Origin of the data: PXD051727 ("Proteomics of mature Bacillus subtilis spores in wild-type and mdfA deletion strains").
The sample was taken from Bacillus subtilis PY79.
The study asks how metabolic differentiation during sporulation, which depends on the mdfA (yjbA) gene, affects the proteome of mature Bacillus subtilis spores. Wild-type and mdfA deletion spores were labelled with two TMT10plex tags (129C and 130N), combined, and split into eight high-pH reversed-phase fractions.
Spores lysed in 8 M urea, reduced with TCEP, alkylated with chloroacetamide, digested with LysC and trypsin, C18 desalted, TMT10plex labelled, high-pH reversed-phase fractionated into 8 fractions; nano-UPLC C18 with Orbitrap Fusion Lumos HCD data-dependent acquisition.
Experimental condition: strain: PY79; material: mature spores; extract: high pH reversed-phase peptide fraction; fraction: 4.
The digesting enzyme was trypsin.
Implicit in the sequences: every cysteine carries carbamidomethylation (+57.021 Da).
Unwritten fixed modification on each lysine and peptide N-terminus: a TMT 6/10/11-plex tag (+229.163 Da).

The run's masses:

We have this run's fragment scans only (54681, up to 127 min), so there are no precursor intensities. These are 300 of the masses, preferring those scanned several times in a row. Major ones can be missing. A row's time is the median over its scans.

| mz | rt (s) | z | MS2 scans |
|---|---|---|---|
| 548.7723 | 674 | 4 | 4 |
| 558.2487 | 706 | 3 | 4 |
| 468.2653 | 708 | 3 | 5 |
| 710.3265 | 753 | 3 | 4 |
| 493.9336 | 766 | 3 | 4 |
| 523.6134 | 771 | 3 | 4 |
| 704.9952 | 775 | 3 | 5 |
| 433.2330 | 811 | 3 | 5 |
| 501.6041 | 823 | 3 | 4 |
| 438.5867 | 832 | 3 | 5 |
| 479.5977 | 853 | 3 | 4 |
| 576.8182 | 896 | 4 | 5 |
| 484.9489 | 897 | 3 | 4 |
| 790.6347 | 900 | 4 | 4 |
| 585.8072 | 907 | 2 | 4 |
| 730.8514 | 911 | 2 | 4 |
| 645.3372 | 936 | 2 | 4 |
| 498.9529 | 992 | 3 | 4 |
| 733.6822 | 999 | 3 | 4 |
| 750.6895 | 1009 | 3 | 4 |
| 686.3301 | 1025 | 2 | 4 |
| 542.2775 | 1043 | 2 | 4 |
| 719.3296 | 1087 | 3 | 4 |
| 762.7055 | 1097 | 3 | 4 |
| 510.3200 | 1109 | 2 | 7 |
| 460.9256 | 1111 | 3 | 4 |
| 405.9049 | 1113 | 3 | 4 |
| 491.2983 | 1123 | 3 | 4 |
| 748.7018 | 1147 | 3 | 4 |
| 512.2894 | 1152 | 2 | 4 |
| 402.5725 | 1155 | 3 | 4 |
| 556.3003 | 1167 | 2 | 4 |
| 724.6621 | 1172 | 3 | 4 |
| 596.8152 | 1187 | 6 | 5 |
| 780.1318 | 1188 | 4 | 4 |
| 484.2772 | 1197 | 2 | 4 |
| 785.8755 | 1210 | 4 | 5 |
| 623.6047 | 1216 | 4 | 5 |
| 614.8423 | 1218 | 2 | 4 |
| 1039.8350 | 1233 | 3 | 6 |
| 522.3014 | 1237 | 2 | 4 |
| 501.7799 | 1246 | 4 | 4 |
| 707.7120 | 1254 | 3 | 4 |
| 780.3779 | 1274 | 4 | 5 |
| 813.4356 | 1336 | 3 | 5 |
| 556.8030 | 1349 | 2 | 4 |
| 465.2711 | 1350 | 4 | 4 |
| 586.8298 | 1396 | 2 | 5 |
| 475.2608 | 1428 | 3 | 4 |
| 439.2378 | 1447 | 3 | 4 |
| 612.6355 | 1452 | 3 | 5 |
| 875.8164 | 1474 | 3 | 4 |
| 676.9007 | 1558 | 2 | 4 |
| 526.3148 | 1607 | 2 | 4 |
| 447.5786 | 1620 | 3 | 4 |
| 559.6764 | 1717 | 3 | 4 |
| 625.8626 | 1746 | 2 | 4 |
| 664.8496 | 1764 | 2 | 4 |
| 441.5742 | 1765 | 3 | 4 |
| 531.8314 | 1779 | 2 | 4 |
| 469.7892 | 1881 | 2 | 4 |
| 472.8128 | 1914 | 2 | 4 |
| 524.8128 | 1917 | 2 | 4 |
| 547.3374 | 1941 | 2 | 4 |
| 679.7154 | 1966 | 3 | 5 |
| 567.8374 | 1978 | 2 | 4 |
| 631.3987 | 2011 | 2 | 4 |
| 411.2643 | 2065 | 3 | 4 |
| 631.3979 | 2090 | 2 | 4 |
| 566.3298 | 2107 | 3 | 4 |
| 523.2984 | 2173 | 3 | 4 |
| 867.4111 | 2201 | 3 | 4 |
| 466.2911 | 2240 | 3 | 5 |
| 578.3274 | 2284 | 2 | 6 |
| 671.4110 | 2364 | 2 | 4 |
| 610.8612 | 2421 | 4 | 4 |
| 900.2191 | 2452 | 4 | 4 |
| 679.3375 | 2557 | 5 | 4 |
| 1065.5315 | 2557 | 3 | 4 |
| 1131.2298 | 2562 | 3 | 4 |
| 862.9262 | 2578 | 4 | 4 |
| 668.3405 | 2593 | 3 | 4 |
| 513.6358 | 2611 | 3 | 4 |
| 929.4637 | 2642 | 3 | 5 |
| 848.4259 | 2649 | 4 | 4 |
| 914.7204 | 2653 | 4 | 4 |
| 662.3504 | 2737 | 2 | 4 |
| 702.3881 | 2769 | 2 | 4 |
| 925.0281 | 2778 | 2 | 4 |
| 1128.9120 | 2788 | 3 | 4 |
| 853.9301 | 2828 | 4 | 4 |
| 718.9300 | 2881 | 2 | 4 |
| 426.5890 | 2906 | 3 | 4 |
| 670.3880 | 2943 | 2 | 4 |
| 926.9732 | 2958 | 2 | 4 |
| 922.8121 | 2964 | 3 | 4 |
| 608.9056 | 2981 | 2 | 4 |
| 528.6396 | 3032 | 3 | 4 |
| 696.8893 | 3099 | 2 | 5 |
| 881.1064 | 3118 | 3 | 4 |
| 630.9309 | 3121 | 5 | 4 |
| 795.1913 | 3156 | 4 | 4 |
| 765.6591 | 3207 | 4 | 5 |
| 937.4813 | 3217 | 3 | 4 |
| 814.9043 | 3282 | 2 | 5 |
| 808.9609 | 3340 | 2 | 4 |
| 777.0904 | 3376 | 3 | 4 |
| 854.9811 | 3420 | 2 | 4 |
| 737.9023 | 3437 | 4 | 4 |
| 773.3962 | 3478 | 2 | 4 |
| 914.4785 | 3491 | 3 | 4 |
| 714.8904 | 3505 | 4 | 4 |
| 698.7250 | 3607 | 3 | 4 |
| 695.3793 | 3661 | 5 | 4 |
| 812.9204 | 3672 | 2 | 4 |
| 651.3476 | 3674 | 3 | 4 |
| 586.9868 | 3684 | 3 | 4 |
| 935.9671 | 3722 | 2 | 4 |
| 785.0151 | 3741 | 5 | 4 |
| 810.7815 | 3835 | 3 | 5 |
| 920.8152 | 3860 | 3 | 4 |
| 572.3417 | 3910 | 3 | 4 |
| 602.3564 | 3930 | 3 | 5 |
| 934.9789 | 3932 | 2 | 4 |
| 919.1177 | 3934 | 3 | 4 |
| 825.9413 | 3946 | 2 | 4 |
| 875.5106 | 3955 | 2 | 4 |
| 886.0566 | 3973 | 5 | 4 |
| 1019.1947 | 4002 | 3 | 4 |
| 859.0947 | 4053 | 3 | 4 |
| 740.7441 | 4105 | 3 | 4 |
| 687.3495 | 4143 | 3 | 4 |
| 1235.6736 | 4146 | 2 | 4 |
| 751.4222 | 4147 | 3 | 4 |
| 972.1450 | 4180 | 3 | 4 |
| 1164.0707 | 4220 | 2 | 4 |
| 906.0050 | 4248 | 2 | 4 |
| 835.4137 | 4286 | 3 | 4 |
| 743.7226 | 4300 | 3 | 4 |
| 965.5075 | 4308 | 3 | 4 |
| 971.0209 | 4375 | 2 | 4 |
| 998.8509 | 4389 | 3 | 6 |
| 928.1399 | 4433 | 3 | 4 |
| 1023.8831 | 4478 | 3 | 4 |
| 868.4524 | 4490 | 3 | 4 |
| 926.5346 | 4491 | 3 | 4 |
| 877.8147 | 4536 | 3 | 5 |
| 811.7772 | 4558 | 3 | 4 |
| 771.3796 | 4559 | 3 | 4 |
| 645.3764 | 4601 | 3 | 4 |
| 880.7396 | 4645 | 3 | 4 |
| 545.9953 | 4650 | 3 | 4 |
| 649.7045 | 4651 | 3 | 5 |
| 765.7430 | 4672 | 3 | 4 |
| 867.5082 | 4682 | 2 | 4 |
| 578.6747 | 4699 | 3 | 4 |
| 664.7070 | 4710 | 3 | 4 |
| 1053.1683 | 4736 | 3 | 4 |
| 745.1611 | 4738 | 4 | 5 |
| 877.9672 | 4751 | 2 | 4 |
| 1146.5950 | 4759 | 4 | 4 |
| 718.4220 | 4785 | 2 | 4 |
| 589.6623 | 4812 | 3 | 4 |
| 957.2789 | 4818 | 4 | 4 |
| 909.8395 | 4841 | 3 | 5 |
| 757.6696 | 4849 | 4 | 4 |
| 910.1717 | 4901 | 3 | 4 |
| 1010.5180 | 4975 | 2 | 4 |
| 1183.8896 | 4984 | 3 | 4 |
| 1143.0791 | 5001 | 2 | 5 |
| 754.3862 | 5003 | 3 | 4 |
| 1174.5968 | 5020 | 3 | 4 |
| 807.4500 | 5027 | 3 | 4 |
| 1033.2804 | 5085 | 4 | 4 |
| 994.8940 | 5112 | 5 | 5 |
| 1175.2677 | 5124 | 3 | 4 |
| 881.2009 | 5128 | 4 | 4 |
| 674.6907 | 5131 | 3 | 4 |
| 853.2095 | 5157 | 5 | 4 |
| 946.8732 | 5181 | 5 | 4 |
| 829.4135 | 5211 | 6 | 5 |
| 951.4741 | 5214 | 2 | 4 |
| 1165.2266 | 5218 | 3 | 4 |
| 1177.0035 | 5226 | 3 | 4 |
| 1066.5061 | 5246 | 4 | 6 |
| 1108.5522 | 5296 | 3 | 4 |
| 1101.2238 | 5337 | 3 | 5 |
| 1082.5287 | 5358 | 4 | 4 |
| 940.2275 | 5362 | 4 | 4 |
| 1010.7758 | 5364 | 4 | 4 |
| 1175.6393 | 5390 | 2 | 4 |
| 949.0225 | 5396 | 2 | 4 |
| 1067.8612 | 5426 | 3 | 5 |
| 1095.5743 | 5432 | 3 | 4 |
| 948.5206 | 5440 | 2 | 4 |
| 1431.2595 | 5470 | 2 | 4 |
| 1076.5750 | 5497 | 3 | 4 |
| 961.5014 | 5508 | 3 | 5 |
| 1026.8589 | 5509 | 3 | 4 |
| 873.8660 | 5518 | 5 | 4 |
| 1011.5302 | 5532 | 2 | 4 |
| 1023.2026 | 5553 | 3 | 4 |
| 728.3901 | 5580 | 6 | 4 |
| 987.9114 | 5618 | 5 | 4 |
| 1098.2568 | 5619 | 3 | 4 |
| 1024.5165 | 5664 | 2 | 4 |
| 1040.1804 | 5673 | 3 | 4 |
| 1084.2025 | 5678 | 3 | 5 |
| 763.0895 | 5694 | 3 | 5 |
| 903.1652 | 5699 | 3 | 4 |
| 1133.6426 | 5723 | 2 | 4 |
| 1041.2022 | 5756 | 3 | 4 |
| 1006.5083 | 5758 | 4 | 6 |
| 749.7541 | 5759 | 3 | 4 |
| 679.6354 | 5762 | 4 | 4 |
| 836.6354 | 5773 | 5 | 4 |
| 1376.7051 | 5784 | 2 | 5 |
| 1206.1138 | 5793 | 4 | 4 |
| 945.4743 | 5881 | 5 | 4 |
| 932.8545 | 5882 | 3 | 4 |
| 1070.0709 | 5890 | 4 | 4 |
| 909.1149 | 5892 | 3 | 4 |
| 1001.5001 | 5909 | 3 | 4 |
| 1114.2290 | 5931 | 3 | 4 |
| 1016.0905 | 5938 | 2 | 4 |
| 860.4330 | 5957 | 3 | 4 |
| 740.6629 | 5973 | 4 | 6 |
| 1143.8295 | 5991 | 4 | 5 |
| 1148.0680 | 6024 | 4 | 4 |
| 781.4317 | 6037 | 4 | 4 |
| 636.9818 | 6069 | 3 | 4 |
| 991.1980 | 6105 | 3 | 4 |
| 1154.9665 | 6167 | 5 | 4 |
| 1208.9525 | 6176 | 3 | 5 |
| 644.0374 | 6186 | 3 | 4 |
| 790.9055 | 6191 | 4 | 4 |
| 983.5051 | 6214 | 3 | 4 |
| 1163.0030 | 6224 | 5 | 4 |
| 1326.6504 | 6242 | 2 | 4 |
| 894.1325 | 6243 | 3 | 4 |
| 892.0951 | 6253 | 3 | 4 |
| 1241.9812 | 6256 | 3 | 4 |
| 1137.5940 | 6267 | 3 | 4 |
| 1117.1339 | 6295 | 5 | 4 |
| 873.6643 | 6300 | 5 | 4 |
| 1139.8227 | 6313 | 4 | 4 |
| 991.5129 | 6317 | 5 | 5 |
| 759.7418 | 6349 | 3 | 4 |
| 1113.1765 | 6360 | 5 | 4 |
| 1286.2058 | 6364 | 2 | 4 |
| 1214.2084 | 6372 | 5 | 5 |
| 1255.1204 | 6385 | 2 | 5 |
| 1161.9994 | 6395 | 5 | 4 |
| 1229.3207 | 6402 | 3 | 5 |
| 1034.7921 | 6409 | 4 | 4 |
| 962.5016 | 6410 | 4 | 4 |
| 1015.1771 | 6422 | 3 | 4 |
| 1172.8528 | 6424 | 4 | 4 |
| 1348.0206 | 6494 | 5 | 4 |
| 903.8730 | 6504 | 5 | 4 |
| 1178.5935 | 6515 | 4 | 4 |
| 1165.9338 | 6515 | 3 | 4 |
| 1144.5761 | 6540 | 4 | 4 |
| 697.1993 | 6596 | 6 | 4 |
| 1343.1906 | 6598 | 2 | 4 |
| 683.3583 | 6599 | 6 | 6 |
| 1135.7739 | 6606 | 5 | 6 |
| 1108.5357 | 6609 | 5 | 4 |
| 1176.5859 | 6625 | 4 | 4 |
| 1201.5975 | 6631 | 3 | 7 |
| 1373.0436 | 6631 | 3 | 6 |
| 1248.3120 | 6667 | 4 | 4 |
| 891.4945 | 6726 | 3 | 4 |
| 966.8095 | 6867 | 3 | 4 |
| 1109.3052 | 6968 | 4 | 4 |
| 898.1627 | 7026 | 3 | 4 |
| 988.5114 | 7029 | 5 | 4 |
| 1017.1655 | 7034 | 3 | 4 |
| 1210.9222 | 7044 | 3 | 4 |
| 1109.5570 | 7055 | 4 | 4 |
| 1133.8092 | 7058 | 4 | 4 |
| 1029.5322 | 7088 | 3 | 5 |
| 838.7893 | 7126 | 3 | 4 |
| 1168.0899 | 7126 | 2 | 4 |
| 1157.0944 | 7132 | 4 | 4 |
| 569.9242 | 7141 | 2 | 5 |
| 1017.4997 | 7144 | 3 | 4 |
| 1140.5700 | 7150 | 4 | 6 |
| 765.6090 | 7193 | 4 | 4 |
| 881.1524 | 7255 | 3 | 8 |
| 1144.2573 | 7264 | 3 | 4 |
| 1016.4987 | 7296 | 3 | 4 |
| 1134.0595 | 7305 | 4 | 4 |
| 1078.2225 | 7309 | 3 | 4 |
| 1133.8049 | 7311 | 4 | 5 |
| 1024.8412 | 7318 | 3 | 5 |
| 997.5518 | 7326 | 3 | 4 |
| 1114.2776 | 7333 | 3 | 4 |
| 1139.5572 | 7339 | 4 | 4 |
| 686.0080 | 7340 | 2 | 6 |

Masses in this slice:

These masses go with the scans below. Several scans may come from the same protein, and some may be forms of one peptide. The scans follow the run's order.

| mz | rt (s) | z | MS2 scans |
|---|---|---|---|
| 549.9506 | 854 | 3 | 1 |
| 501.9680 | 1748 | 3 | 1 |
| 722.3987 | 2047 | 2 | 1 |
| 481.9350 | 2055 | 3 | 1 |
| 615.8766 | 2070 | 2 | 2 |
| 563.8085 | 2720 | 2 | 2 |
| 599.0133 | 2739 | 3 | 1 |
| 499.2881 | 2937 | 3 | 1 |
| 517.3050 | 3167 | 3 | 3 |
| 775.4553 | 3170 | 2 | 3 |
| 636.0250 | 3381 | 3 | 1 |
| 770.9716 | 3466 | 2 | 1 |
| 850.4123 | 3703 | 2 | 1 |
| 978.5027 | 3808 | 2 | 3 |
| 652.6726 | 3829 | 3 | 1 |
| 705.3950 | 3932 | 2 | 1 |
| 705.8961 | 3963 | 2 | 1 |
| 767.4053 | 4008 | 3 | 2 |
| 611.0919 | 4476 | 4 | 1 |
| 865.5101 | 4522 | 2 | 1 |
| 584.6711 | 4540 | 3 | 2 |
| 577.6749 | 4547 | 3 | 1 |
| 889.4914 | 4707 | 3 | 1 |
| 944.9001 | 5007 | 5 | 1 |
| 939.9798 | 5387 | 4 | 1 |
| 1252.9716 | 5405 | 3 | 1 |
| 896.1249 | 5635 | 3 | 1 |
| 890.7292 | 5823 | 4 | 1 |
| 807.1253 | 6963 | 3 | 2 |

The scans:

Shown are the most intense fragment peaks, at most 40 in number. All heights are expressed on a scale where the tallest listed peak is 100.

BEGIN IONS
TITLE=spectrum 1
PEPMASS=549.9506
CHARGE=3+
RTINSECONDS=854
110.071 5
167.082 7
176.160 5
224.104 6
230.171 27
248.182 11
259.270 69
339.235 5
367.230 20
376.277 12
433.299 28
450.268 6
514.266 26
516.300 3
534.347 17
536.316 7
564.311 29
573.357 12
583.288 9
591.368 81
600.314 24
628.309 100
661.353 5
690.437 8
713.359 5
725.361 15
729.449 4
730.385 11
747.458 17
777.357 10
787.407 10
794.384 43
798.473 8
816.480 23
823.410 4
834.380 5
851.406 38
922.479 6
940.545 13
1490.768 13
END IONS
Sequences that fit: no confident match

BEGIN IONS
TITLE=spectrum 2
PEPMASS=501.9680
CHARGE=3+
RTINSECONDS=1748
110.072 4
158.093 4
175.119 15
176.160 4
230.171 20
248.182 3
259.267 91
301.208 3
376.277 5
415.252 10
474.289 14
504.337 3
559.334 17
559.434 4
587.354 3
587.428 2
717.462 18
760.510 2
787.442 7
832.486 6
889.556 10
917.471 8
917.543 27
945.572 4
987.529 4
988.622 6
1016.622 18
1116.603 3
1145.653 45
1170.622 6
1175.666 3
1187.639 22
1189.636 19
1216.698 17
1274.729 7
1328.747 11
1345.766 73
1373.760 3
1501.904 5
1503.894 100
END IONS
Sequences that fit:
1. VTEIDKQGR (0.90)
Source protein: Polyribonucleotide nucleotidyltransferase (pnp, P50849)
Assigned peaks: 175.12 is y1, 717.46 is y4, 832.49 is y5, 945.57 is y6, 1175.67 is y8, 559.33 is b3, 787.44 is b5, 158.09 is y1-NH3, 1503.89 is prec, 230.17 is intact tag

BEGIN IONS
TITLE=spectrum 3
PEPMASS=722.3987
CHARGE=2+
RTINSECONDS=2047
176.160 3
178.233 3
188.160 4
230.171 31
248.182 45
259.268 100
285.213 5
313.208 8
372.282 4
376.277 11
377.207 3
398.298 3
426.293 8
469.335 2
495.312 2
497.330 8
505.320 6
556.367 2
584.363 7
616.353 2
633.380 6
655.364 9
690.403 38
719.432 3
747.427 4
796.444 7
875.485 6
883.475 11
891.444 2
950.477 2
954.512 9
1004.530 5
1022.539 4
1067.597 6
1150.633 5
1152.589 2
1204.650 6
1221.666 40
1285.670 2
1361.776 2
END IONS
Sequences that fit:
1. M[Oxidation]LASYQEK (0.90)
Source protein: Chaperone protein HtpG (htpG, P46208)
Assigned peaks: 376.28 is y1, 505.32 is y2, 633.38 is y3, 796.44 is y4, 883.48 is y5, 954.51 is y6, 1067.60 is y7, 377.21 is b1, 616.35 is y3-NH3, 426.29 is b2-CH4SO, 497.33 is b3-CH4SO, 584.36 is b4-CH4SO, 747.43 is b5-CH4SO, 875.49 is b6-CH4SO, 1004.53 is b7-CH4SO, 690.40 is prec-CH4SO 2+, 230.17 is intact tag

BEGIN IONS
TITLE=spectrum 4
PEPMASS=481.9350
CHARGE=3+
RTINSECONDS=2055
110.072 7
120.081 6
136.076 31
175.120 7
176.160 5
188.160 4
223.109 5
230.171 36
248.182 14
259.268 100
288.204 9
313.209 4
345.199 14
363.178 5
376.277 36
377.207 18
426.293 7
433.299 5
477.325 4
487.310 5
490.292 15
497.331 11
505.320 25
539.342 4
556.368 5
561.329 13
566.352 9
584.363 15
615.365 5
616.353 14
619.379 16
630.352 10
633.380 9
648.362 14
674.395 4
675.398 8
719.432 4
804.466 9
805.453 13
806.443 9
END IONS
Same neutral mass as scan 3, at another charge and at about the same time. The peaks in common include scan 3's b1, y1, y2 and y3.
Sequences that fit:
1. M[Oxidation]LASYQEK (0.99)
Source protein: Chaperone protein HtpG (htpG, P46208)
Assigned peaks: 376.28 is y1, 505.32 is y2, 633.38 is y3, 377.21 is b1, 490.29 is b2, 561.33 is b3, 648.36 is b4, 487.31 is y2-H2O, 615.37 is y3-H2O, 616.35 is y3-NH3, 426.29 is b2-CH4SO, 497.33 is b3-CH4SO, 584.36 is b4-CH4SO, 630.35 is b4-H2O, 136.08 is imm(Y), 230.17 is intact tag

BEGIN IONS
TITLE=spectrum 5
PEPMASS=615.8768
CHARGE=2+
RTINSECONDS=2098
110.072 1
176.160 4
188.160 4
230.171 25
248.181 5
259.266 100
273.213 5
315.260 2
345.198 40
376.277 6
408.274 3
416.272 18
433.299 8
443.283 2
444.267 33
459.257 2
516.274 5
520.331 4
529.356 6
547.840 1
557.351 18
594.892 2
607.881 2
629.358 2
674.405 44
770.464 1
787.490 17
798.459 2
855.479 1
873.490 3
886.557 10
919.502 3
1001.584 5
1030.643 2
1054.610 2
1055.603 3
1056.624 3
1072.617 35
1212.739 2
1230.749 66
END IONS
Sequences that fit:
1. DVIGPSGK (0.99)
Source protein: Polyribonucleotide nucleotidyltransferase (pnp, P50849)
Assigned peaks: 376.28 is y1, 433.30 is y2, 520.33 is y3, 674.41 is y5, 787.49 is y6, 886.56 is y7, 345.20 is b1, 444.27 is b2, 557.35 is b3, 798.46 is b6, 855.48 is b7, 770.46 is y6-NH3, 416.27 is a2, 529.36 is a3, 1230.75 is prec, 230.17 is intact tag

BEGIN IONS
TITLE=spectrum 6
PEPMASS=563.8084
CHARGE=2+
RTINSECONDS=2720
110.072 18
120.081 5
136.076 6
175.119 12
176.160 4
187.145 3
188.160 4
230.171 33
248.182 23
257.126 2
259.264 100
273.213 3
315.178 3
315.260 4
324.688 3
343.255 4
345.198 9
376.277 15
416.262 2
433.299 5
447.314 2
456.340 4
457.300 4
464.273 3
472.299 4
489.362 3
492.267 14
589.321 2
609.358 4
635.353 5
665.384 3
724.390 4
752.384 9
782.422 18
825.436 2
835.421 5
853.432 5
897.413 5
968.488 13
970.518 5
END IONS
Sequences that fit:
1. DFPYTVR (0.99)
Source protein: Polyribonucleotide nucleotidyltransferase (pnp, P50849)
Assigned peaks: 175.12 is y1, 635.35 is y5, 782.42 is y6, 345.20 is b1, 492.27 is b2, 589.32 is b3, 752.38 is b4, 853.43 is b5, 835.42 is b5-H2O, 464.27 is a2, 724.39 is a4, 825.44 is a5, 120.08 is imm(F), 136.08 is imm(Y), 230.17 is intact tag

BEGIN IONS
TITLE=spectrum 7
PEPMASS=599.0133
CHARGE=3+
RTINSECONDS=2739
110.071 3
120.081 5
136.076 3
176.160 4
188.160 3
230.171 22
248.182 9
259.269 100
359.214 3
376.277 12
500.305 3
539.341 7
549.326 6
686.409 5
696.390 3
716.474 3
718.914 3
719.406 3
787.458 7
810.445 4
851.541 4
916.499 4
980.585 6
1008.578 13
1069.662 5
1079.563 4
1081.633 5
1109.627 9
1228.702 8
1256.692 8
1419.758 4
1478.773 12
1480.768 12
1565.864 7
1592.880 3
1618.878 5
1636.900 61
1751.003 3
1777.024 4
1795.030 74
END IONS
Sequences that fit:
1. EKYETFYK (0.99)
Source protein: Chaperone protein HtpG (htpG, P46208)
Assigned peaks: 376.28 is y1, 539.34 is y2, 686.41 is y3, 787.46 is y4, 916.50 is y5, 1079.56 is y6, 718.91 is y7 2+, 359.21 is b1, 716.47 is b2, 1008.58 is b4, 1109.63 is b5, 1256.69 is b6, 1419.76 is b7, 851.54 is a3, 980.59 is a4, 1081.63 is a5, 1228.70 is a6, 1795.03 is prec, 120.08 is imm(F), 136.08 is imm(Y), 230.17 is intact tag

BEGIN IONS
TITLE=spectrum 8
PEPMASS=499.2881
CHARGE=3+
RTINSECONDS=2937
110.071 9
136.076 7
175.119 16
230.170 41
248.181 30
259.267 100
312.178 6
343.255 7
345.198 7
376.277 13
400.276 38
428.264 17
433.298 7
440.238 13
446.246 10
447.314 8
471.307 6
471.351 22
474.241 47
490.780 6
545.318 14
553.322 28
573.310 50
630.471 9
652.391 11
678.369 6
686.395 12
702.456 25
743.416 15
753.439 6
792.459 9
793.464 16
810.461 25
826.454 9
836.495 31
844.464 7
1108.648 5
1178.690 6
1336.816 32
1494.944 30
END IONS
Sequences that fit:
1. DEVIGTVLQHR (0.99)
Source protein: Replicative helicase loader DnaI (dnaI, P06567)
Assigned peaks: 175.12 is y1, 312.18 is y2, 440.24 is y3, 553.32 is y4, 652.39 is y5, 753.44 is y6, 810.46 is y7, 345.20 is b1, 474.24 is b2, 573.31 is b3, 686.40 is b4, 743.42 is b5, 844.46 is b6, 826.45 is b6-H2O, 446.25 is a2, 545.32 is a3, 110.07 is imm(H), 230.17 is intact tag

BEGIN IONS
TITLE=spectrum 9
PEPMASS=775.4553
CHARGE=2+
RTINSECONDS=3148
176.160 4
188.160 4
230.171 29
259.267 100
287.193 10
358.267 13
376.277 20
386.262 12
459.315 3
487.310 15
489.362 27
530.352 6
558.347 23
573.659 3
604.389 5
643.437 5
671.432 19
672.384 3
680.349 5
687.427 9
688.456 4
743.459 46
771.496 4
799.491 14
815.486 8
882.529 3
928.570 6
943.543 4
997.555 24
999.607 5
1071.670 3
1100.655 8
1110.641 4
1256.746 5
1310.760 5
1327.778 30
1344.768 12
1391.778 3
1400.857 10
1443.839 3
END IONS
Sequences that fit:
1. GVTALQM[Oxidation]DIK (0.99)
Source protein: Polyribonucleotide nucleotidyltransferase (pnp, P50849)
Assigned peaks: 376.28 is y1, 489.36 is y2, 604.39 is y3, 287.19 is b1, 386.26 is b2, 487.31 is b3, 558.35 is b4, 671.43 is b5, 799.49 is b6, 687.43 is y4-CH4SO, 815.49 is y5-CH4SO, 928.57 is y6-CH4SO, 999.61 is y7-CH4SO, 1100.66 is y8-CH4SO, 882.53 is b7-CH4SO, 997.56 is b8-CH4SO, 1110.64 is b9-CH4SO, 358.27 is a2, 459.32 is a3, 530.35 is a4, 643.44 is a5, 771.50 is a6, 743.46 is prec-CH4SO 2+, 230.17 is intact tag

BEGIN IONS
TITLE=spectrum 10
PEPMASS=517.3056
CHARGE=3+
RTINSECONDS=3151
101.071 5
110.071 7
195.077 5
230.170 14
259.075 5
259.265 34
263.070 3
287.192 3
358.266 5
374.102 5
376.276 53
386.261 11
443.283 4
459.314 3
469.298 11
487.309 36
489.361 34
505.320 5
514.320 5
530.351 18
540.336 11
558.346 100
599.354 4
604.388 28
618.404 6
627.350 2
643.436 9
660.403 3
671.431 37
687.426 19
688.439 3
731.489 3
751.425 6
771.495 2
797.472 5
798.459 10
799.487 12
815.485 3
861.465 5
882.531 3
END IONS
The same neutral mass as scan 9, in a different charge state and at about the same time. The peaks in common include that scan's b2, b3, b4, b5, b6, y1, y2 and y3.
Sequences that fit:
1. GVTALQM[Oxidation]DIK (0.99)
Source protein: Polyribonucleotide nucleotidyltransferase (pnp, P50849)
Assigned peaks: 376.28 is y1, 489.36 is y2, 604.39 is y3, 751.43 is y4, 287.19 is b1, 386.26 is b2, 487.31 is b3, 558.35 is b4, 671.43 is b5, 799.49 is b6, 687.43 is y4-CH4SO, 815.49 is y5-CH4SO, 861.47 is y5-H2O, 469.30 is b3-H2O, 540.34 is b4-H2O, 882.53 is b7-CH4SO, 358.27 is a2, 459.31 is a3, 530.35 is a4, 643.44 is a5, 771.50 is a6, 263.07 is M[Oxidation]D internal, 101.07 is imm(Q), 230.17 is intact tag

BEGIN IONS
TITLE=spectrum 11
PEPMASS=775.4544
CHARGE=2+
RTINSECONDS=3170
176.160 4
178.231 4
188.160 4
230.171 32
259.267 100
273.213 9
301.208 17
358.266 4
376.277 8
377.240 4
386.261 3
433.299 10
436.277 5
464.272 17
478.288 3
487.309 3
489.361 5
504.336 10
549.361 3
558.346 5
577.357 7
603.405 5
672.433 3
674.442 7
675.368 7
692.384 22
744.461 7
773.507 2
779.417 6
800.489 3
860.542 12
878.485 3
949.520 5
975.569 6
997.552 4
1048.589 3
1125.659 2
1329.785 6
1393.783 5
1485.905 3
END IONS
Same neutral mass as scan 10, at another charge and at about the same time. Recurring here: that scan's b2, b3, b4, y1 and y2.
Sequences that fit:
1. GVTALQM[Oxidation]DIK (0.90)
Source protein: Polyribonucleotide nucleotidyltransferase (pnp, P50849)
Assigned peaks: 376.28 is y1, 489.36 is y2, 386.26 is b2, 487.31 is b3, 558.35 is b4, 997.55 is b8-CH4SO, 358.27 is a2, 230.17 is intact tag

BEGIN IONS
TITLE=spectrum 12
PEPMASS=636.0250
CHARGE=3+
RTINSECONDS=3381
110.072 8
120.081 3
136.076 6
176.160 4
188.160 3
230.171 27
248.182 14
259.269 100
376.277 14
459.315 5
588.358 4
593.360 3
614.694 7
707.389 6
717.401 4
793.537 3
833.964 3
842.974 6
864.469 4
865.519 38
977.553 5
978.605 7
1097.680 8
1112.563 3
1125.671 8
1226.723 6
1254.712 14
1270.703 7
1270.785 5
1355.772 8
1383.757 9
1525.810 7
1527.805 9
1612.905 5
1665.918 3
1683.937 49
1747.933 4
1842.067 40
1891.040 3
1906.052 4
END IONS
Sequences that fit:
1. YKDLFEEM[Oxidation]K (0.99)
Source protein: Chaperone protein HtpG (htpG, P46208)
Assigned peaks: 376.28 is y1, 865.52 is b3, 978.61 is b4, 1125.67 is b5, 1254.71 is b6, 1383.76 is b7, 459.32 is y2-CH4SO, 588.36 is y3-CH4SO, 717.40 is y4-CH4SO, 864.47 is y5-CH4SO, 977.55 is y6-CH4SO, 1097.68 is a5, 1226.72 is a6, 614.69 is prec-CH4SO 3+, 1906.05 is prec, 120.08 is imm(F), 136.08 is imm(Y), 230.17 is intact tag

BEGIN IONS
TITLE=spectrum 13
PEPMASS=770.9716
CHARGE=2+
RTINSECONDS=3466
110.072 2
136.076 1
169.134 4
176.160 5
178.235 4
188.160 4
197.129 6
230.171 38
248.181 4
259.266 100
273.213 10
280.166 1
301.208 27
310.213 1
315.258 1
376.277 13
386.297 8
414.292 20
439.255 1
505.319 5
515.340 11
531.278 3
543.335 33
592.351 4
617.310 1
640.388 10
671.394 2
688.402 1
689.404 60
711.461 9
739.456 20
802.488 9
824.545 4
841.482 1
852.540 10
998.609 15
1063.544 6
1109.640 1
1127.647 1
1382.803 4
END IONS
Sequences that fit:
1. ALEPVIPSEK (0.99)
Source protein: Polyribonucleotide nucleotidyltransferase (pnp, P50849)
Assigned peaks: 376.28 is y1, 505.32 is y2, 592.35 is y3, 689.40 is y4, 802.49 is y5, 998.61 is y7, 1127.65 is y8, 301.21 is b1, 414.29 is b2, 543.34 is b3, 640.39 is b4, 739.46 is b5, 852.54 is b6, 671.39 is y4-H2O, 1109.64 is y8-H2O, 273.21 is a1, 386.30 is a2, 515.34 is a3, 711.46 is a5, 824.55 is a6, 169.13 is PV-CO internal, 197.13 is PV internal, 310.21 is PVI internal, 439.26 is LEPV internal, 230.17 is intact tag

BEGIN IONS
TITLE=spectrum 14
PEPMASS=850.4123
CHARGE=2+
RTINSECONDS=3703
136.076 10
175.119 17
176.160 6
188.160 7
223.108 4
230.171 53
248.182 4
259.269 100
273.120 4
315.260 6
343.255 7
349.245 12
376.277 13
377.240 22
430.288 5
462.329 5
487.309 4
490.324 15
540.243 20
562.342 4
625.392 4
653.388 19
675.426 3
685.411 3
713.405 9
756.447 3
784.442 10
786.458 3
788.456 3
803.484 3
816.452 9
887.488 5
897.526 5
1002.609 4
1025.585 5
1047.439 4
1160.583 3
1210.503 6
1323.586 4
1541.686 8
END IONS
Sequences that fit:
1. FIYYATGDSYDR (0.99)
Source protein: Chaperone protein HtpG (htpG, P46208)
Assigned peaks: 175.12 is y1, 540.24 is y4, 1047.44 is y9, 1210.50 is y10, 1323.59 is y11, 377.24 is b1, 490.32 is b2, 653.39 is b3, 816.45 is b4, 887.49 is b5, 1160.58 is b8, 273.12 is y2-NH3, 349.25 is a1, 462.33 is a2, 625.39 is a3, 788.46 is a4, 136.08 is imm(Y), 230.17 is intact tag

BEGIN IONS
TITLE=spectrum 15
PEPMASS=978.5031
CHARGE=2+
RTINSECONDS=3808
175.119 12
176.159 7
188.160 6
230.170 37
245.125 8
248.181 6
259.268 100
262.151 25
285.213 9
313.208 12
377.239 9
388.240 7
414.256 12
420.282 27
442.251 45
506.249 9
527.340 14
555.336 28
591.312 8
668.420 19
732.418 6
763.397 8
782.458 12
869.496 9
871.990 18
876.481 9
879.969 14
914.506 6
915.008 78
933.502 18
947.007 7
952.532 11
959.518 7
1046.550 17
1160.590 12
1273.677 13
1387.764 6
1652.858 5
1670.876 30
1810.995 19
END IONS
Sequences that fit:
1. M[Oxidation]EILNSM[Oxidation]LATLSESR (0.90)
Source protein: Polyribonucleotide nucleotidyltransferase (pnp, P50849)
Assigned peaks: 175.12 is y1, 262.15 is y2, 591.31 is y5, 763.40 is y7, 876.48 is y8, 506.25 is b2, 732.42 is b4, 933.50 is b6, 245.13 is y2-NH3, 959.52 is y9-CH4SO, 1046.55 is y10-CH4SO, 1160.59 is y11-CH4SO, 1273.68 is y12-CH4SO, 442.25 is b2-CH4SO, 555.34 is b3-CH4SO, 668.42 is b4-CH4SO, 782.46 is b5-CH4SO, 869.50 is b6-CH4SO, 230.17 is intact tag

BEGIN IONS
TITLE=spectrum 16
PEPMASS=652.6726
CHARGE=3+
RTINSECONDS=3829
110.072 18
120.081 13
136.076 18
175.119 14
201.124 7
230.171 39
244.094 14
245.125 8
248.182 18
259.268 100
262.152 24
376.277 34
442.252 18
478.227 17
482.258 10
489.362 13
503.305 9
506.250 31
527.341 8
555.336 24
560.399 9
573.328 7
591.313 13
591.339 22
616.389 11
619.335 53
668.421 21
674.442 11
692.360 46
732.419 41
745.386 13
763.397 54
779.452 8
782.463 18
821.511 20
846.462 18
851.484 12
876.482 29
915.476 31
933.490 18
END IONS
Same neutral mass as scan 15, at another charge and at about the same time. The peaks in common include that scan's b2, b4, b6, y1, y2, y5, y7 and y8.
Sequences that fit:
1. M[Oxidation]EILNSM[Oxidation]LATLSESR (0.99)
Source protein: Polyribonucleotide nucleotidyltransferase (pnp, P50849)
Assigned peaks: 175.12 is y1, 262.15 is y2, 478.23 is y4, 591.31 is y5, 692.36 is y6, 763.40 is y7, 876.48 is y8, 506.25 is b2, 619.34 is b3, 732.42 is b4, 846.46 is b5, 933.49 is b6, 245.13 is y2-NH3, 745.39 is y7-H2O, 442.25 is b2-CH4SO, 555.34 is b3-CH4SO, 668.42 is b4-CH4SO, 782.46 is b5-CH4SO, 915.48 is b6-H2O, 591.34 is a3, 201.12 is LS internal, 230.17 is intact tag

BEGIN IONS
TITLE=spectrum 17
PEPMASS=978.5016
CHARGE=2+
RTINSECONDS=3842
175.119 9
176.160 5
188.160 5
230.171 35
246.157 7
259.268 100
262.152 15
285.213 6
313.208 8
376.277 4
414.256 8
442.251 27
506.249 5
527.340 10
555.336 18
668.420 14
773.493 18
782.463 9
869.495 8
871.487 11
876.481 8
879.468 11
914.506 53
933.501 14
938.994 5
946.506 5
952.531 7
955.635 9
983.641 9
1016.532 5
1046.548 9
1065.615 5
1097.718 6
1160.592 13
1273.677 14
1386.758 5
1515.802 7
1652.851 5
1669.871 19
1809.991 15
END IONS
Same precursor as scan 15. The peaks in common include scan 15's b2, b6, y1, y2 and y8.
Sequences that fit:
1. M[Oxidation]EILNSM[Oxidation]LATLSESR (0.90)
Source protein: Polyribonucleotide nucleotidyltransferase (pnp, P50849)
Assigned peaks: 175.12 is y1, 262.15 is y2, 876.48 is y8, 506.25 is b2, 933.50 is b6, 1046.55 is y10-CH4SO, 1160.59 is y11-CH4SO, 1273.68 is y12-CH4SO, 1386.76 is y13-CH4SO, 1515.80 is y14-CH4SO, 442.25 is b2-CH4SO, 555.34 is b3-CH4SO, 668.42 is b4-CH4SO, 782.46 is b5-CH4SO, 869.50 is b6-CH4SO, 1016.53 is b7-CH4SO, 946.51 is prec-CH4SO 2+, 230.17 is intact tag

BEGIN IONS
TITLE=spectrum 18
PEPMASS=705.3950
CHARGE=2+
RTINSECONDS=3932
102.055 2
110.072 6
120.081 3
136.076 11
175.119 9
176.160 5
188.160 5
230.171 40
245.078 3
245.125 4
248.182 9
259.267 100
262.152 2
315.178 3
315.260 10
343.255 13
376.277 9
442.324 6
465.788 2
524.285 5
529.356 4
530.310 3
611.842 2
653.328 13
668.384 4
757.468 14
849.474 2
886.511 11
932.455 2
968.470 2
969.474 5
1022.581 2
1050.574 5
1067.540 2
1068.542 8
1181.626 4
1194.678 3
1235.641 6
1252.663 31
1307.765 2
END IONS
Sequences that fit:
1. LVSLDEYVSR (0.99)
Source protein: Chaperone protein HtpG (htpG, P46208)
Assigned peaks: 175.12 is y1, 262.15 is y2, 524.29 is y4, 653.33 is y5, 968.47 is y8, 1067.54 is y9, 343.26 is b1, 442.32 is b2, 529.36 is b3, 757.47 is b5, 886.51 is b6, 245.13 is y2-NH3, 315.26 is a1, 102.06 is imm(E), 136.08 is imm(Y), 230.17 is intact tag

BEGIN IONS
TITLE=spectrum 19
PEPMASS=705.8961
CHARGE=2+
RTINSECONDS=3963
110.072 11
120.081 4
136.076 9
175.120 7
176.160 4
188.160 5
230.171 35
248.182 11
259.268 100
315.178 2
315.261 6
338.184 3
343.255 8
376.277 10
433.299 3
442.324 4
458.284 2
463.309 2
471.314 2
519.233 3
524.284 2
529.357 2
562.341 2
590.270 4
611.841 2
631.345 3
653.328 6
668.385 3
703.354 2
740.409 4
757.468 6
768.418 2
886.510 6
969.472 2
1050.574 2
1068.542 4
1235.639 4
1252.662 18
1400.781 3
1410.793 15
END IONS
Sequences that fit:
1. LVSLDEYVSR isolated at M+1 (0.99)
Source protein: Chaperone protein HtpG (htpG, P46208)
Assigned peaks: 175.12 is y1, 524.28 is y4, 653.33 is y5, 343.26 is b1, 442.32 is b2, 529.36 is b3, 757.47 is b5, 886.51 is b6, 315.26 is a1, 136.08 is imm(Y), 230.17 is intact tag

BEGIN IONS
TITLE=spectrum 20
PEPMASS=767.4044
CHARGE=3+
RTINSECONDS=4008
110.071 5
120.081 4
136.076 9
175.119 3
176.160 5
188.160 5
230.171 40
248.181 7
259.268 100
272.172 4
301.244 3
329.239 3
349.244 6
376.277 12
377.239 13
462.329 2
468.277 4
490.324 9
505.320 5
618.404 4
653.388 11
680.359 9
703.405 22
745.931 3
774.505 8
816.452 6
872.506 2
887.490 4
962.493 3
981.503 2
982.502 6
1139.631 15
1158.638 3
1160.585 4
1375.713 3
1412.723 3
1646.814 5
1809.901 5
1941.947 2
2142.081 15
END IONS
Sequences that fit:
1. FIYYATGDSYDRIEK isolated at M+1 (0.99)
Source protein: Chaperone protein HtpG (htpG, P46208)
Assigned peaks: 376.28 is y1, 505.32 is y2, 618.40 is y3, 774.51 is y4, 1139.63 is y7, 1412.72 is y10, 1646.81 is y12, 1809.90 is y13, 377.24 is b1, 490.32 is b2, 653.39 is b3, 816.45 is b4, 887.49 is b5, 1160.59 is b8, 872.51 is y5-NH3, 349.24 is a1, 462.33 is a2, 120.08 is imm(F), 136.08 is imm(Y), 230.17 is intact tag

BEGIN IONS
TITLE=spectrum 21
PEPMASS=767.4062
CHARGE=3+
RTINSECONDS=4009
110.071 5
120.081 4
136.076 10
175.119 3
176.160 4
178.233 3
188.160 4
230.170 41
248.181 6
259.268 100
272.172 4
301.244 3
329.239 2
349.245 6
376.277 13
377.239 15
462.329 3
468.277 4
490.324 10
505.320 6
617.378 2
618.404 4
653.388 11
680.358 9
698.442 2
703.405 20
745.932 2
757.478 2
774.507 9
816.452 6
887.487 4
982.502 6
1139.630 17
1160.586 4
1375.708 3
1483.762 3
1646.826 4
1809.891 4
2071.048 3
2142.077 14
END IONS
Sequences that fit:
1. FIYYATGDSYDRIEK isolated at M+1 (0.99)
Source protein: Chaperone protein HtpG (htpG, P46208)
Assigned peaks: 376.28 is y1, 505.32 is y2, 618.40 is y3, 774.51 is y4, 1139.63 is y7, 1483.76 is y11, 1646.83 is y12, 1809.89 is y13, 377.24 is b1, 490.32 is b2, 653.39 is b3, 816.45 is b4, 887.49 is b5, 1160.59 is b8, 757.48 is y4-NH3, 349.25 is a1, 462.33 is a2, 120.08 is imm(F), 136.08 is imm(Y), 230.17 is intact tag

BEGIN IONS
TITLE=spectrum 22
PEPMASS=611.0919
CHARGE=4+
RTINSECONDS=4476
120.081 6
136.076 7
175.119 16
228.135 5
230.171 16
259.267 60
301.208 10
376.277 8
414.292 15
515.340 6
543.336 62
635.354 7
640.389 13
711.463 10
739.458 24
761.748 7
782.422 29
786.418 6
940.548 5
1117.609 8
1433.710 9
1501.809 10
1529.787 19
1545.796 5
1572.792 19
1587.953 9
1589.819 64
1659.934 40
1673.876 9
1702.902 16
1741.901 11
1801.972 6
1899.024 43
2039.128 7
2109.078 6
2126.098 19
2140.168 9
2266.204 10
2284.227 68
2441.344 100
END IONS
Relative to scan 13, this peptide measures about 900.41 Da heavier. Recurring here: scan 13's b1, b2, b3, b4 and b5. Moved by the same mass: scan 13's y4 to 1589.82 (y11 here), y5 to 1702.90 (y12 here), y7 to 1899.02 (y14 here).
Sequences that fit:
1. ALEPVIPSEKDFPYTVR with a sodium ion in place of a proton (+21.982 Da) (unlocalised) (0.90)
Source protein: Polyribonucleotide nucleotidyltransferase (pnp, P50849)
Assigned peaks: 175.12 is y1, 635.35 is y5, 782.42 is y6, 1589.82 is y11, 1702.90 is y12, 1801.97 is y13, 1899.02 is y14, 301.21 is b1, 414.29 is b2, 543.34 is b3, 640.39 is b4, 739.46 is b5, 1659.93 is b11, 1572.79 is y11-NH3, 515.34 is a3, 711.46 is a5, 2441.34 is prec, 120.08 is imm(F), 136.08 is imm(Y), 230.17 is intact tag

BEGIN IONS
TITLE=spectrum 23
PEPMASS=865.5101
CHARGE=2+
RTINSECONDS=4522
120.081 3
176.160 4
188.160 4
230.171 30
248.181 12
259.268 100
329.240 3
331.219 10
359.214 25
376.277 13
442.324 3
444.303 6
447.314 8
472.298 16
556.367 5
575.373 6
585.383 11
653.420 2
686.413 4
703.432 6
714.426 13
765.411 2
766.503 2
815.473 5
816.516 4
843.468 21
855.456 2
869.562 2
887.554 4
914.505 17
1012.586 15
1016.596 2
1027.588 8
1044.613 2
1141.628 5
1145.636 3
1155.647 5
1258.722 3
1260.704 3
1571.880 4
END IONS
Sequences that fit:
1. EILEEALQQAK (0.99)
Source protein: Polyribonucleotide nucleotidyltransferase (pnp, P50849)
Assigned peaks: 376.28 is y1, 447.31 is y2, 575.37 is y3, 703.43 is y4, 816.52 is y5, 887.55 is y6, 1016.60 is y7, 1145.64 is y8, 1258.72 is y9, 686.41 is y10 2+, 359.21 is b1, 472.30 is b2, 585.38 is b3, 714.43 is b4, 843.47 is b5, 914.51 is b6, 1027.59 is b7, 1155.65 is b8, 331.22 is a1, 444.30 is a2, 815.47 is a5, 230.17 is intact tag

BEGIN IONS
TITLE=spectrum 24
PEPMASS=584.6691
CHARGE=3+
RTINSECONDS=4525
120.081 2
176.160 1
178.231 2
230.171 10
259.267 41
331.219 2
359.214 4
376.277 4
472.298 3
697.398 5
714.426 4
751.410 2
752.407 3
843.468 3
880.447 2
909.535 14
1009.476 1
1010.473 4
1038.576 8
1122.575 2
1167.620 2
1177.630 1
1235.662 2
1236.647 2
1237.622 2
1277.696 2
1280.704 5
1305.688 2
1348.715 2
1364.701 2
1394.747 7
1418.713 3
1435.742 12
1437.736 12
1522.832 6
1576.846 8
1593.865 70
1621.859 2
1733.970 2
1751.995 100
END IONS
Sequences that fit: no peptide assigned

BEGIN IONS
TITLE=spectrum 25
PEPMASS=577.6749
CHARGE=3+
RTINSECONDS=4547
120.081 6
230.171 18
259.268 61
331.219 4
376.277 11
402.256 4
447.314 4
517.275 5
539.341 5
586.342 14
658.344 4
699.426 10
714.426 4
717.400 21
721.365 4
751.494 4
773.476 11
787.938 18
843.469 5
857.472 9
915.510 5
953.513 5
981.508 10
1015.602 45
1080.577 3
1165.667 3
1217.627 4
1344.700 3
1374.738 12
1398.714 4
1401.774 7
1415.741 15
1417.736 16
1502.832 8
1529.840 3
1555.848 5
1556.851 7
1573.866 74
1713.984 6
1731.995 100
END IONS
Sequences that fit:
1. EILEEALQQAK isolated at M+1 (0.45)
Source protein: Polyribonucleotide nucleotidyltransferase (pnp, P50849), if the peptide is right
Assigned peaks: 376.28 is y1, 447.31 is y2, 714.43 is b4, 843.47 is b5, 331.22 is a1, 230.17 is intact tag

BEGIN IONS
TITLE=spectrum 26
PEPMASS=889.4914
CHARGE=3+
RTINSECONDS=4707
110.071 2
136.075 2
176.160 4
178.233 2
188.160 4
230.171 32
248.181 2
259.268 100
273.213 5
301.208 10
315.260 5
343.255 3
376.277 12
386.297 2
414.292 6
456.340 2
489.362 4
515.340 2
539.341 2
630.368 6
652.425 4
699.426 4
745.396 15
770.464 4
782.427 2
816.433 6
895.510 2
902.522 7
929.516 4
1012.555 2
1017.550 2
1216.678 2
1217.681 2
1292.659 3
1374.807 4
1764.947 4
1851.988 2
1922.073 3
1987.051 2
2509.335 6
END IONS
Sequences that fit:
1. ALTDDALTFDKDSYYIK (0.99)
Source protein: Chaperone protein HtpG (htpG, P46208)
Assigned peaks: 376.28 is y1, 489.36 is y2, 652.43 is y3, 902.52 is y5, 1017.55 is y6, 1374.81 is y7, 1922.07 is y12, 301.21 is b1, 414.29 is b2, 515.34 is b3, 630.37 is b4, 745.40 is b5, 816.43 is b6, 929.52 is b7, 1292.66 is b10, 1764.95 is b12, 1851.99 is b13, 1012.56 is b8-H2O, 273.21 is a1, 386.30 is a2, 136.08 is imm(Y), 230.17 is intact tag

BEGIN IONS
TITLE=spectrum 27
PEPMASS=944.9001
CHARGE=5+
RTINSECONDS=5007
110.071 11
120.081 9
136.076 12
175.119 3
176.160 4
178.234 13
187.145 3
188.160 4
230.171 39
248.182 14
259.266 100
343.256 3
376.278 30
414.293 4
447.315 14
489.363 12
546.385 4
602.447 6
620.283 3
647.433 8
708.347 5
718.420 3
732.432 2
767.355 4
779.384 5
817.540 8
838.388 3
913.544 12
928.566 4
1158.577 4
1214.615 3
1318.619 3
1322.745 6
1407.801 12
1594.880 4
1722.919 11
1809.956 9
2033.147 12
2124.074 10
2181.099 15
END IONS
Sequences that fit:
1. ALGSEEAYKWESAGADGYTIEPCEKDSVGTDIILK isolated at M+1 (0.90)
Source protein: Chaperone protein HtpG (htpG, P46208)
Assigned peaks: 376.28 is y1, 489.36 is y2, 602.45 is y3, 2033.15 is y14, 414.29 is b2, 1407.80 is b9, 1722.92 is b11, 1809.96 is b12, 2124.07 is b16, 2181.10 is b17, 136.08 is imm(Y), 230.17 is intact tag

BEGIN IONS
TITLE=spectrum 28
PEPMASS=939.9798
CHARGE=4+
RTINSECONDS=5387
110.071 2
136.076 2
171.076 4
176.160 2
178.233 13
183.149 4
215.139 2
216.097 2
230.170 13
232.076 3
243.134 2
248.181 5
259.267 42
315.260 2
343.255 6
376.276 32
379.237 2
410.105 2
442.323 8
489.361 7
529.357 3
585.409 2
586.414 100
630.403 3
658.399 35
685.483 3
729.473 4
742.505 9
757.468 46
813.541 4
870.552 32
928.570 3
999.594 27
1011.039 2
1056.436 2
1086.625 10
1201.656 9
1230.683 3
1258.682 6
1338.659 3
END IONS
Sequences that fit:
1. LVSEVLESNGSTSQASICASTLAM[Oxidation]M[Oxidation]DAGVPIK (0.90)
Source protein: Polyribonucleotide nucleotidyltransferase (pnp, P50849)
Assigned peaks: 376.28 is y1, 489.36 is y2, 586.41 is y3, 685.48 is y4, 742.51 is y5, 813.54 is y6, 928.57 is y7, 343.26 is b1, 442.32 is b2, 529.36 is b3, 658.40 is b4, 757.47 is b5, 870.55 is b6, 999.59 is b7, 1086.63 is b8, 315.26 is a1, 630.40 is a4, 729.47 is a5, 215.14 is TL internal, 216.10 is SQ internal, 232.08 is CA internal, 243.13 is LE internal, 410.11 is M[Oxidation]M[Oxidation]D internal, 230.17 is intact tag

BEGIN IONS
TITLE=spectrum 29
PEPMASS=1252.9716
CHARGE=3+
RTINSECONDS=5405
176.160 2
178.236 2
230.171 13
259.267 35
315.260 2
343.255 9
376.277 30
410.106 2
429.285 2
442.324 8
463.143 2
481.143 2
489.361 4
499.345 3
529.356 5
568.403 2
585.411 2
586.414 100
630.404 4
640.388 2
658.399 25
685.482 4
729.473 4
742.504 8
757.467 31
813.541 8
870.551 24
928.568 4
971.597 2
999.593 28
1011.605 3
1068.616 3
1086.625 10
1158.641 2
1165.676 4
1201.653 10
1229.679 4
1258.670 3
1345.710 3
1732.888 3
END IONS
The same neutral mass as scan 28, in a different charge state and at about the same time. Shared peaks include that scan's b8, y1, y2, y3, y4, y5, y6 and y7.
Sequences that fit:
1. LVSEVLESNGSTSQASICASTLAM[Oxidation]M[Oxidation]DAGVPIK (0.90)
Source protein: Polyribonucleotide nucleotidyltransferase (pnp, P50849)
Assigned peaks: 376.28 is y1, 489.36 is y2, 586.41 is y3, 685.48 is y4, 742.50 is y5, 813.54 is y6, 928.57 is y7, 343.26 is b1, 442.32 is b2, 529.36 is b3, 658.40 is b4, 757.47 is b5, 870.55 is b6, 999.59 is b7, 1086.63 is b8, 568.40 is y3-H2O, 1011.61 is y8-CH4SO, 1158.64 is y9-CH4SO, 1229.68 is y10-CH4SO, 640.39 is b4-H2O, 1068.62 is b8-H2O, 315.26 is a1, 630.40 is a4, 729.47 is a5, 971.60 is a7, 410.11 is M[Oxidation]M[Oxidation]D internal, 481.14 is AM[Oxidation]M[Oxidation]D internal, 230.17 is intact tag

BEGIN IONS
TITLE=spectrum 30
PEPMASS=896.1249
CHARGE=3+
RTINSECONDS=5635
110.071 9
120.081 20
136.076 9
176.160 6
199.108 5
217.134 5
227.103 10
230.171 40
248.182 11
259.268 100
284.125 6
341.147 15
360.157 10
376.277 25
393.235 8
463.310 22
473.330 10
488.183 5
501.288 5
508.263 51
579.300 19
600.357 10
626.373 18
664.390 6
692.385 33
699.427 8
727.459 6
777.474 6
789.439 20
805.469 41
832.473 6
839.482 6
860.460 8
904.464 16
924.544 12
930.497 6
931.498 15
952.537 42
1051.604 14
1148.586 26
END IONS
Sequences that fit:
1. YN[Deamidated]AILFVPENM[Oxidation]PFDYYSK (0.99)
Source protein: Chaperone protein HtpG (htpG, P46208)
Assigned peaks: 376.28 is y1, 463.31 is y2, 626.37 is y3, 789.44 is y4, 904.46 is y5, 1148.59 is y7, 393.24 is b1, 508.26 is b2, 579.30 is b3, 692.39 is b4, 805.47 is b5, 952.54 is b6, 1051.60 is b7, 664.39 is a4, 777.47 is a5, 924.54 is a6, 199.11 is PE-CO internal, 227.10 is PE internal, 341.15 is PEN internal, 360.16 is PFD internal, 488.18 is PENM[Oxidation] internal, 120.08 is imm(F), 136.08 is imm(Y), 230.17 is intact tag

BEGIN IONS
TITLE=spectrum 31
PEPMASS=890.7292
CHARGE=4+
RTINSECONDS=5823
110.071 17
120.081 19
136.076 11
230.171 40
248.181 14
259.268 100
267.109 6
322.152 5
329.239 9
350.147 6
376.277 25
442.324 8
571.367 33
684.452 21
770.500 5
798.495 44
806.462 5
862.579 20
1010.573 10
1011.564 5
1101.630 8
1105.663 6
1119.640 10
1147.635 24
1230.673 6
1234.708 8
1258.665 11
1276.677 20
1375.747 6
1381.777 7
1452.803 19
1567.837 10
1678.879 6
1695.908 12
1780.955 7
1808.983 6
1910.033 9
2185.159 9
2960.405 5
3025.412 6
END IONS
Sequences that fit:
1. VLEINPN[Deamidated]HEVFQTLQDAFEQDKEK (0.95)
Source protein: Chaperone protein HtpG (htpG, P46208)
Assigned peaks: 376.28 is y1, 862.58 is y3, 1105.66 is y5, 1234.71 is y6, 1381.78 is y7, 1452.80 is y8, 1567.84 is y9, 1695.91 is y10, 1808.98 is y11, 1910.03 is y12, 2185.16 is y14, 329.24 is b1, 442.32 is b2, 571.37 is b3, 684.45 is b4, 798.50 is b5, 1010.57 is b7, 1147.64 is b8, 1276.68 is b9, 1375.75 is b10, 1678.88 is y10-NH3, 1258.67 is b9-H2O, 770.50 is a5, 1119.64 is a8, 267.11 is HE internal, 350.15 is PN[Deamidated]H internal, 110.07 is imm(H), 120.08 is imm(F), 230.17 is intact tag

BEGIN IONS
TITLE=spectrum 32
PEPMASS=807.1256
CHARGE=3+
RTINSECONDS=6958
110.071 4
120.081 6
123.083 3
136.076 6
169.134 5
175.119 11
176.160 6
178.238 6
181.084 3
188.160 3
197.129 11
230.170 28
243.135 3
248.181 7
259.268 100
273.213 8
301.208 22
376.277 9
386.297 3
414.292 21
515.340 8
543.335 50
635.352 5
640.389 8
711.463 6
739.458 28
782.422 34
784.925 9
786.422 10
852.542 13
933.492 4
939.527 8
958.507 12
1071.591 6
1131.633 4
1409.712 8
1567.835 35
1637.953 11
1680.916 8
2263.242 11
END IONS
Relative to scan 22, this peptide measures about 21.98 Da lighter. Recurring here: that scan's b1, b2, b3, b4, b5, y1, y5 and y6. Shifted by that mass: that scan's b11 to 1637.95, y11 to 1567.84, y12 to 1680.92.
Sequences that fit:
1. ALEPVIPSEKDFPYTVR (0.99)
Source protein: Polyribonucleotide nucleotidyltransferase (pnp, P50849)
Assigned peaks: 175.12 is y1, 635.35 is y5, 782.42 is y6, 1567.84 is y11, 1680.92 is y12, 301.21 is b1, 414.29 is b2, 543.34 is b3, 640.39 is b4, 739.46 is b5, 852.54 is b6, 1637.95 is b11, 273.21 is a1, 386.30 is a2, 515.34 is a3, 711.46 is a5, 169.13 is PV-CO internal, 197.13 is PV internal, 243.14 is LE internal, 786.42 is PSEKD internal, 933.49 is PSEKDF internal, 120.08 is imm(F), 136.08 is imm(Y), 230.17 is intact tag

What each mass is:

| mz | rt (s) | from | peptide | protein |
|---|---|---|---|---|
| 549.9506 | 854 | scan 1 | unknown | - |
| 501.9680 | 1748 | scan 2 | VTEIDKQGR | pnp |
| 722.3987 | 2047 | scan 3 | M[Oxidation]LASYQEK | htpG |
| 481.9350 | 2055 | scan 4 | M[Oxidation]LASYQEK | htpG |
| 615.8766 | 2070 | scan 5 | DVIGPSGK | pnp |
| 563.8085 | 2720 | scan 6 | DFPYTVR | pnp |
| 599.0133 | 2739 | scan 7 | EKYETFYK | htpG |
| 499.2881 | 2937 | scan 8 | DEVIGTVLQHR | dnaI |
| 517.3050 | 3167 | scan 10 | GVTALQM[Oxidation]DIK | pnp |
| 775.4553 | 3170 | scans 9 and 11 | GVTALQM[Oxidation]DIK | pnp |
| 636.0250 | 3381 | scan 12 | YKDLFEEM[Oxidation]K | htpG |
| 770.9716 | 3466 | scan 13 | ALEPVIPSEK | pnp |
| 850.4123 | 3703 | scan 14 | FIYYATGDSYDR | htpG |
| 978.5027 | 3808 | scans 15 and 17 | M[Oxidation]EILNSM[Oxidation]LATLSESR | pnp |
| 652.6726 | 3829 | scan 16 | M[Oxidation]EILNSM[Oxidation]LATLSESR | pnp |
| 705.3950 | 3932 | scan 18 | LVSLDEYVSR | htpG |
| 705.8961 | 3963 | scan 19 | LVSLDEYVSR isolated at M+1 | htpG |
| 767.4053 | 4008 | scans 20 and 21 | FIYYATGDSYDRIEK isolated at M+1 | htpG |
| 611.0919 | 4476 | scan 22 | ALEPVIPSEKDFPYTVR with a sodium ion in place of a proton (+21.982 Da); the site is not settled | pnp |
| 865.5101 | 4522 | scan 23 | EILEEALQQAK | pnp |
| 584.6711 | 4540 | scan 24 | unknown | - |
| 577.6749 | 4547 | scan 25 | EILEEALQQAK isolated at M+1 (only a guess) | pnp, if the peptide is right |
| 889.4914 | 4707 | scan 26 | ALTDDALTFDKDSYYIK | htpG |
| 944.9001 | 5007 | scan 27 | ALGSEEAYKWESAGADGYTIEPCEKDSVGTDIILK isolated at M+1 | htpG |
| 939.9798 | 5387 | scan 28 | LVSEVLESNGSTSQASICASTLAM[Oxidation]M[Oxidation]DAGVPIK | pnp |
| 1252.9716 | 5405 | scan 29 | LVSEVLESNGSTSQASICASTLAM[Oxidation]M[Oxidation]DAGVPIK | pnp |
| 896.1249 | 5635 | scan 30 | YN[Deamidated]AILFVPENM[Oxidation]PFDYYSK | htpG |
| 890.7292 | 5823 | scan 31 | VLEINPN[Deamidated]HEVFQTLQDAFEQDKEK | htpG |
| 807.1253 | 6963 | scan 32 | ALEPVIPSEKDFPYTVR | pnp |

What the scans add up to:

- Scans 2, 5, 6, 9, 10, 11, 13, 15, 16, 17, 22, 23, 28, 29 and 32: 9 peptides of Polyribonucleotide nucleotidyltransferase (pnp, P50849). These scans cover residues 411-459, 502-511, 518-528, 532-546, 568-575 and 677-685 of its 705 residues. Scan 25 may belong here too.
- Scans 3, 4, 7, 12, 14, 18, 19, 20, 21, 26, 27, 30 and 31: 10 peptides of Chaperone protein HtpG (htpG, P46208). These scans cover residues 47-63, 138-172, 279-296, 374-381, 416-425, 432-446, 474-481, 509-517 and 568-591 of its 626 residues.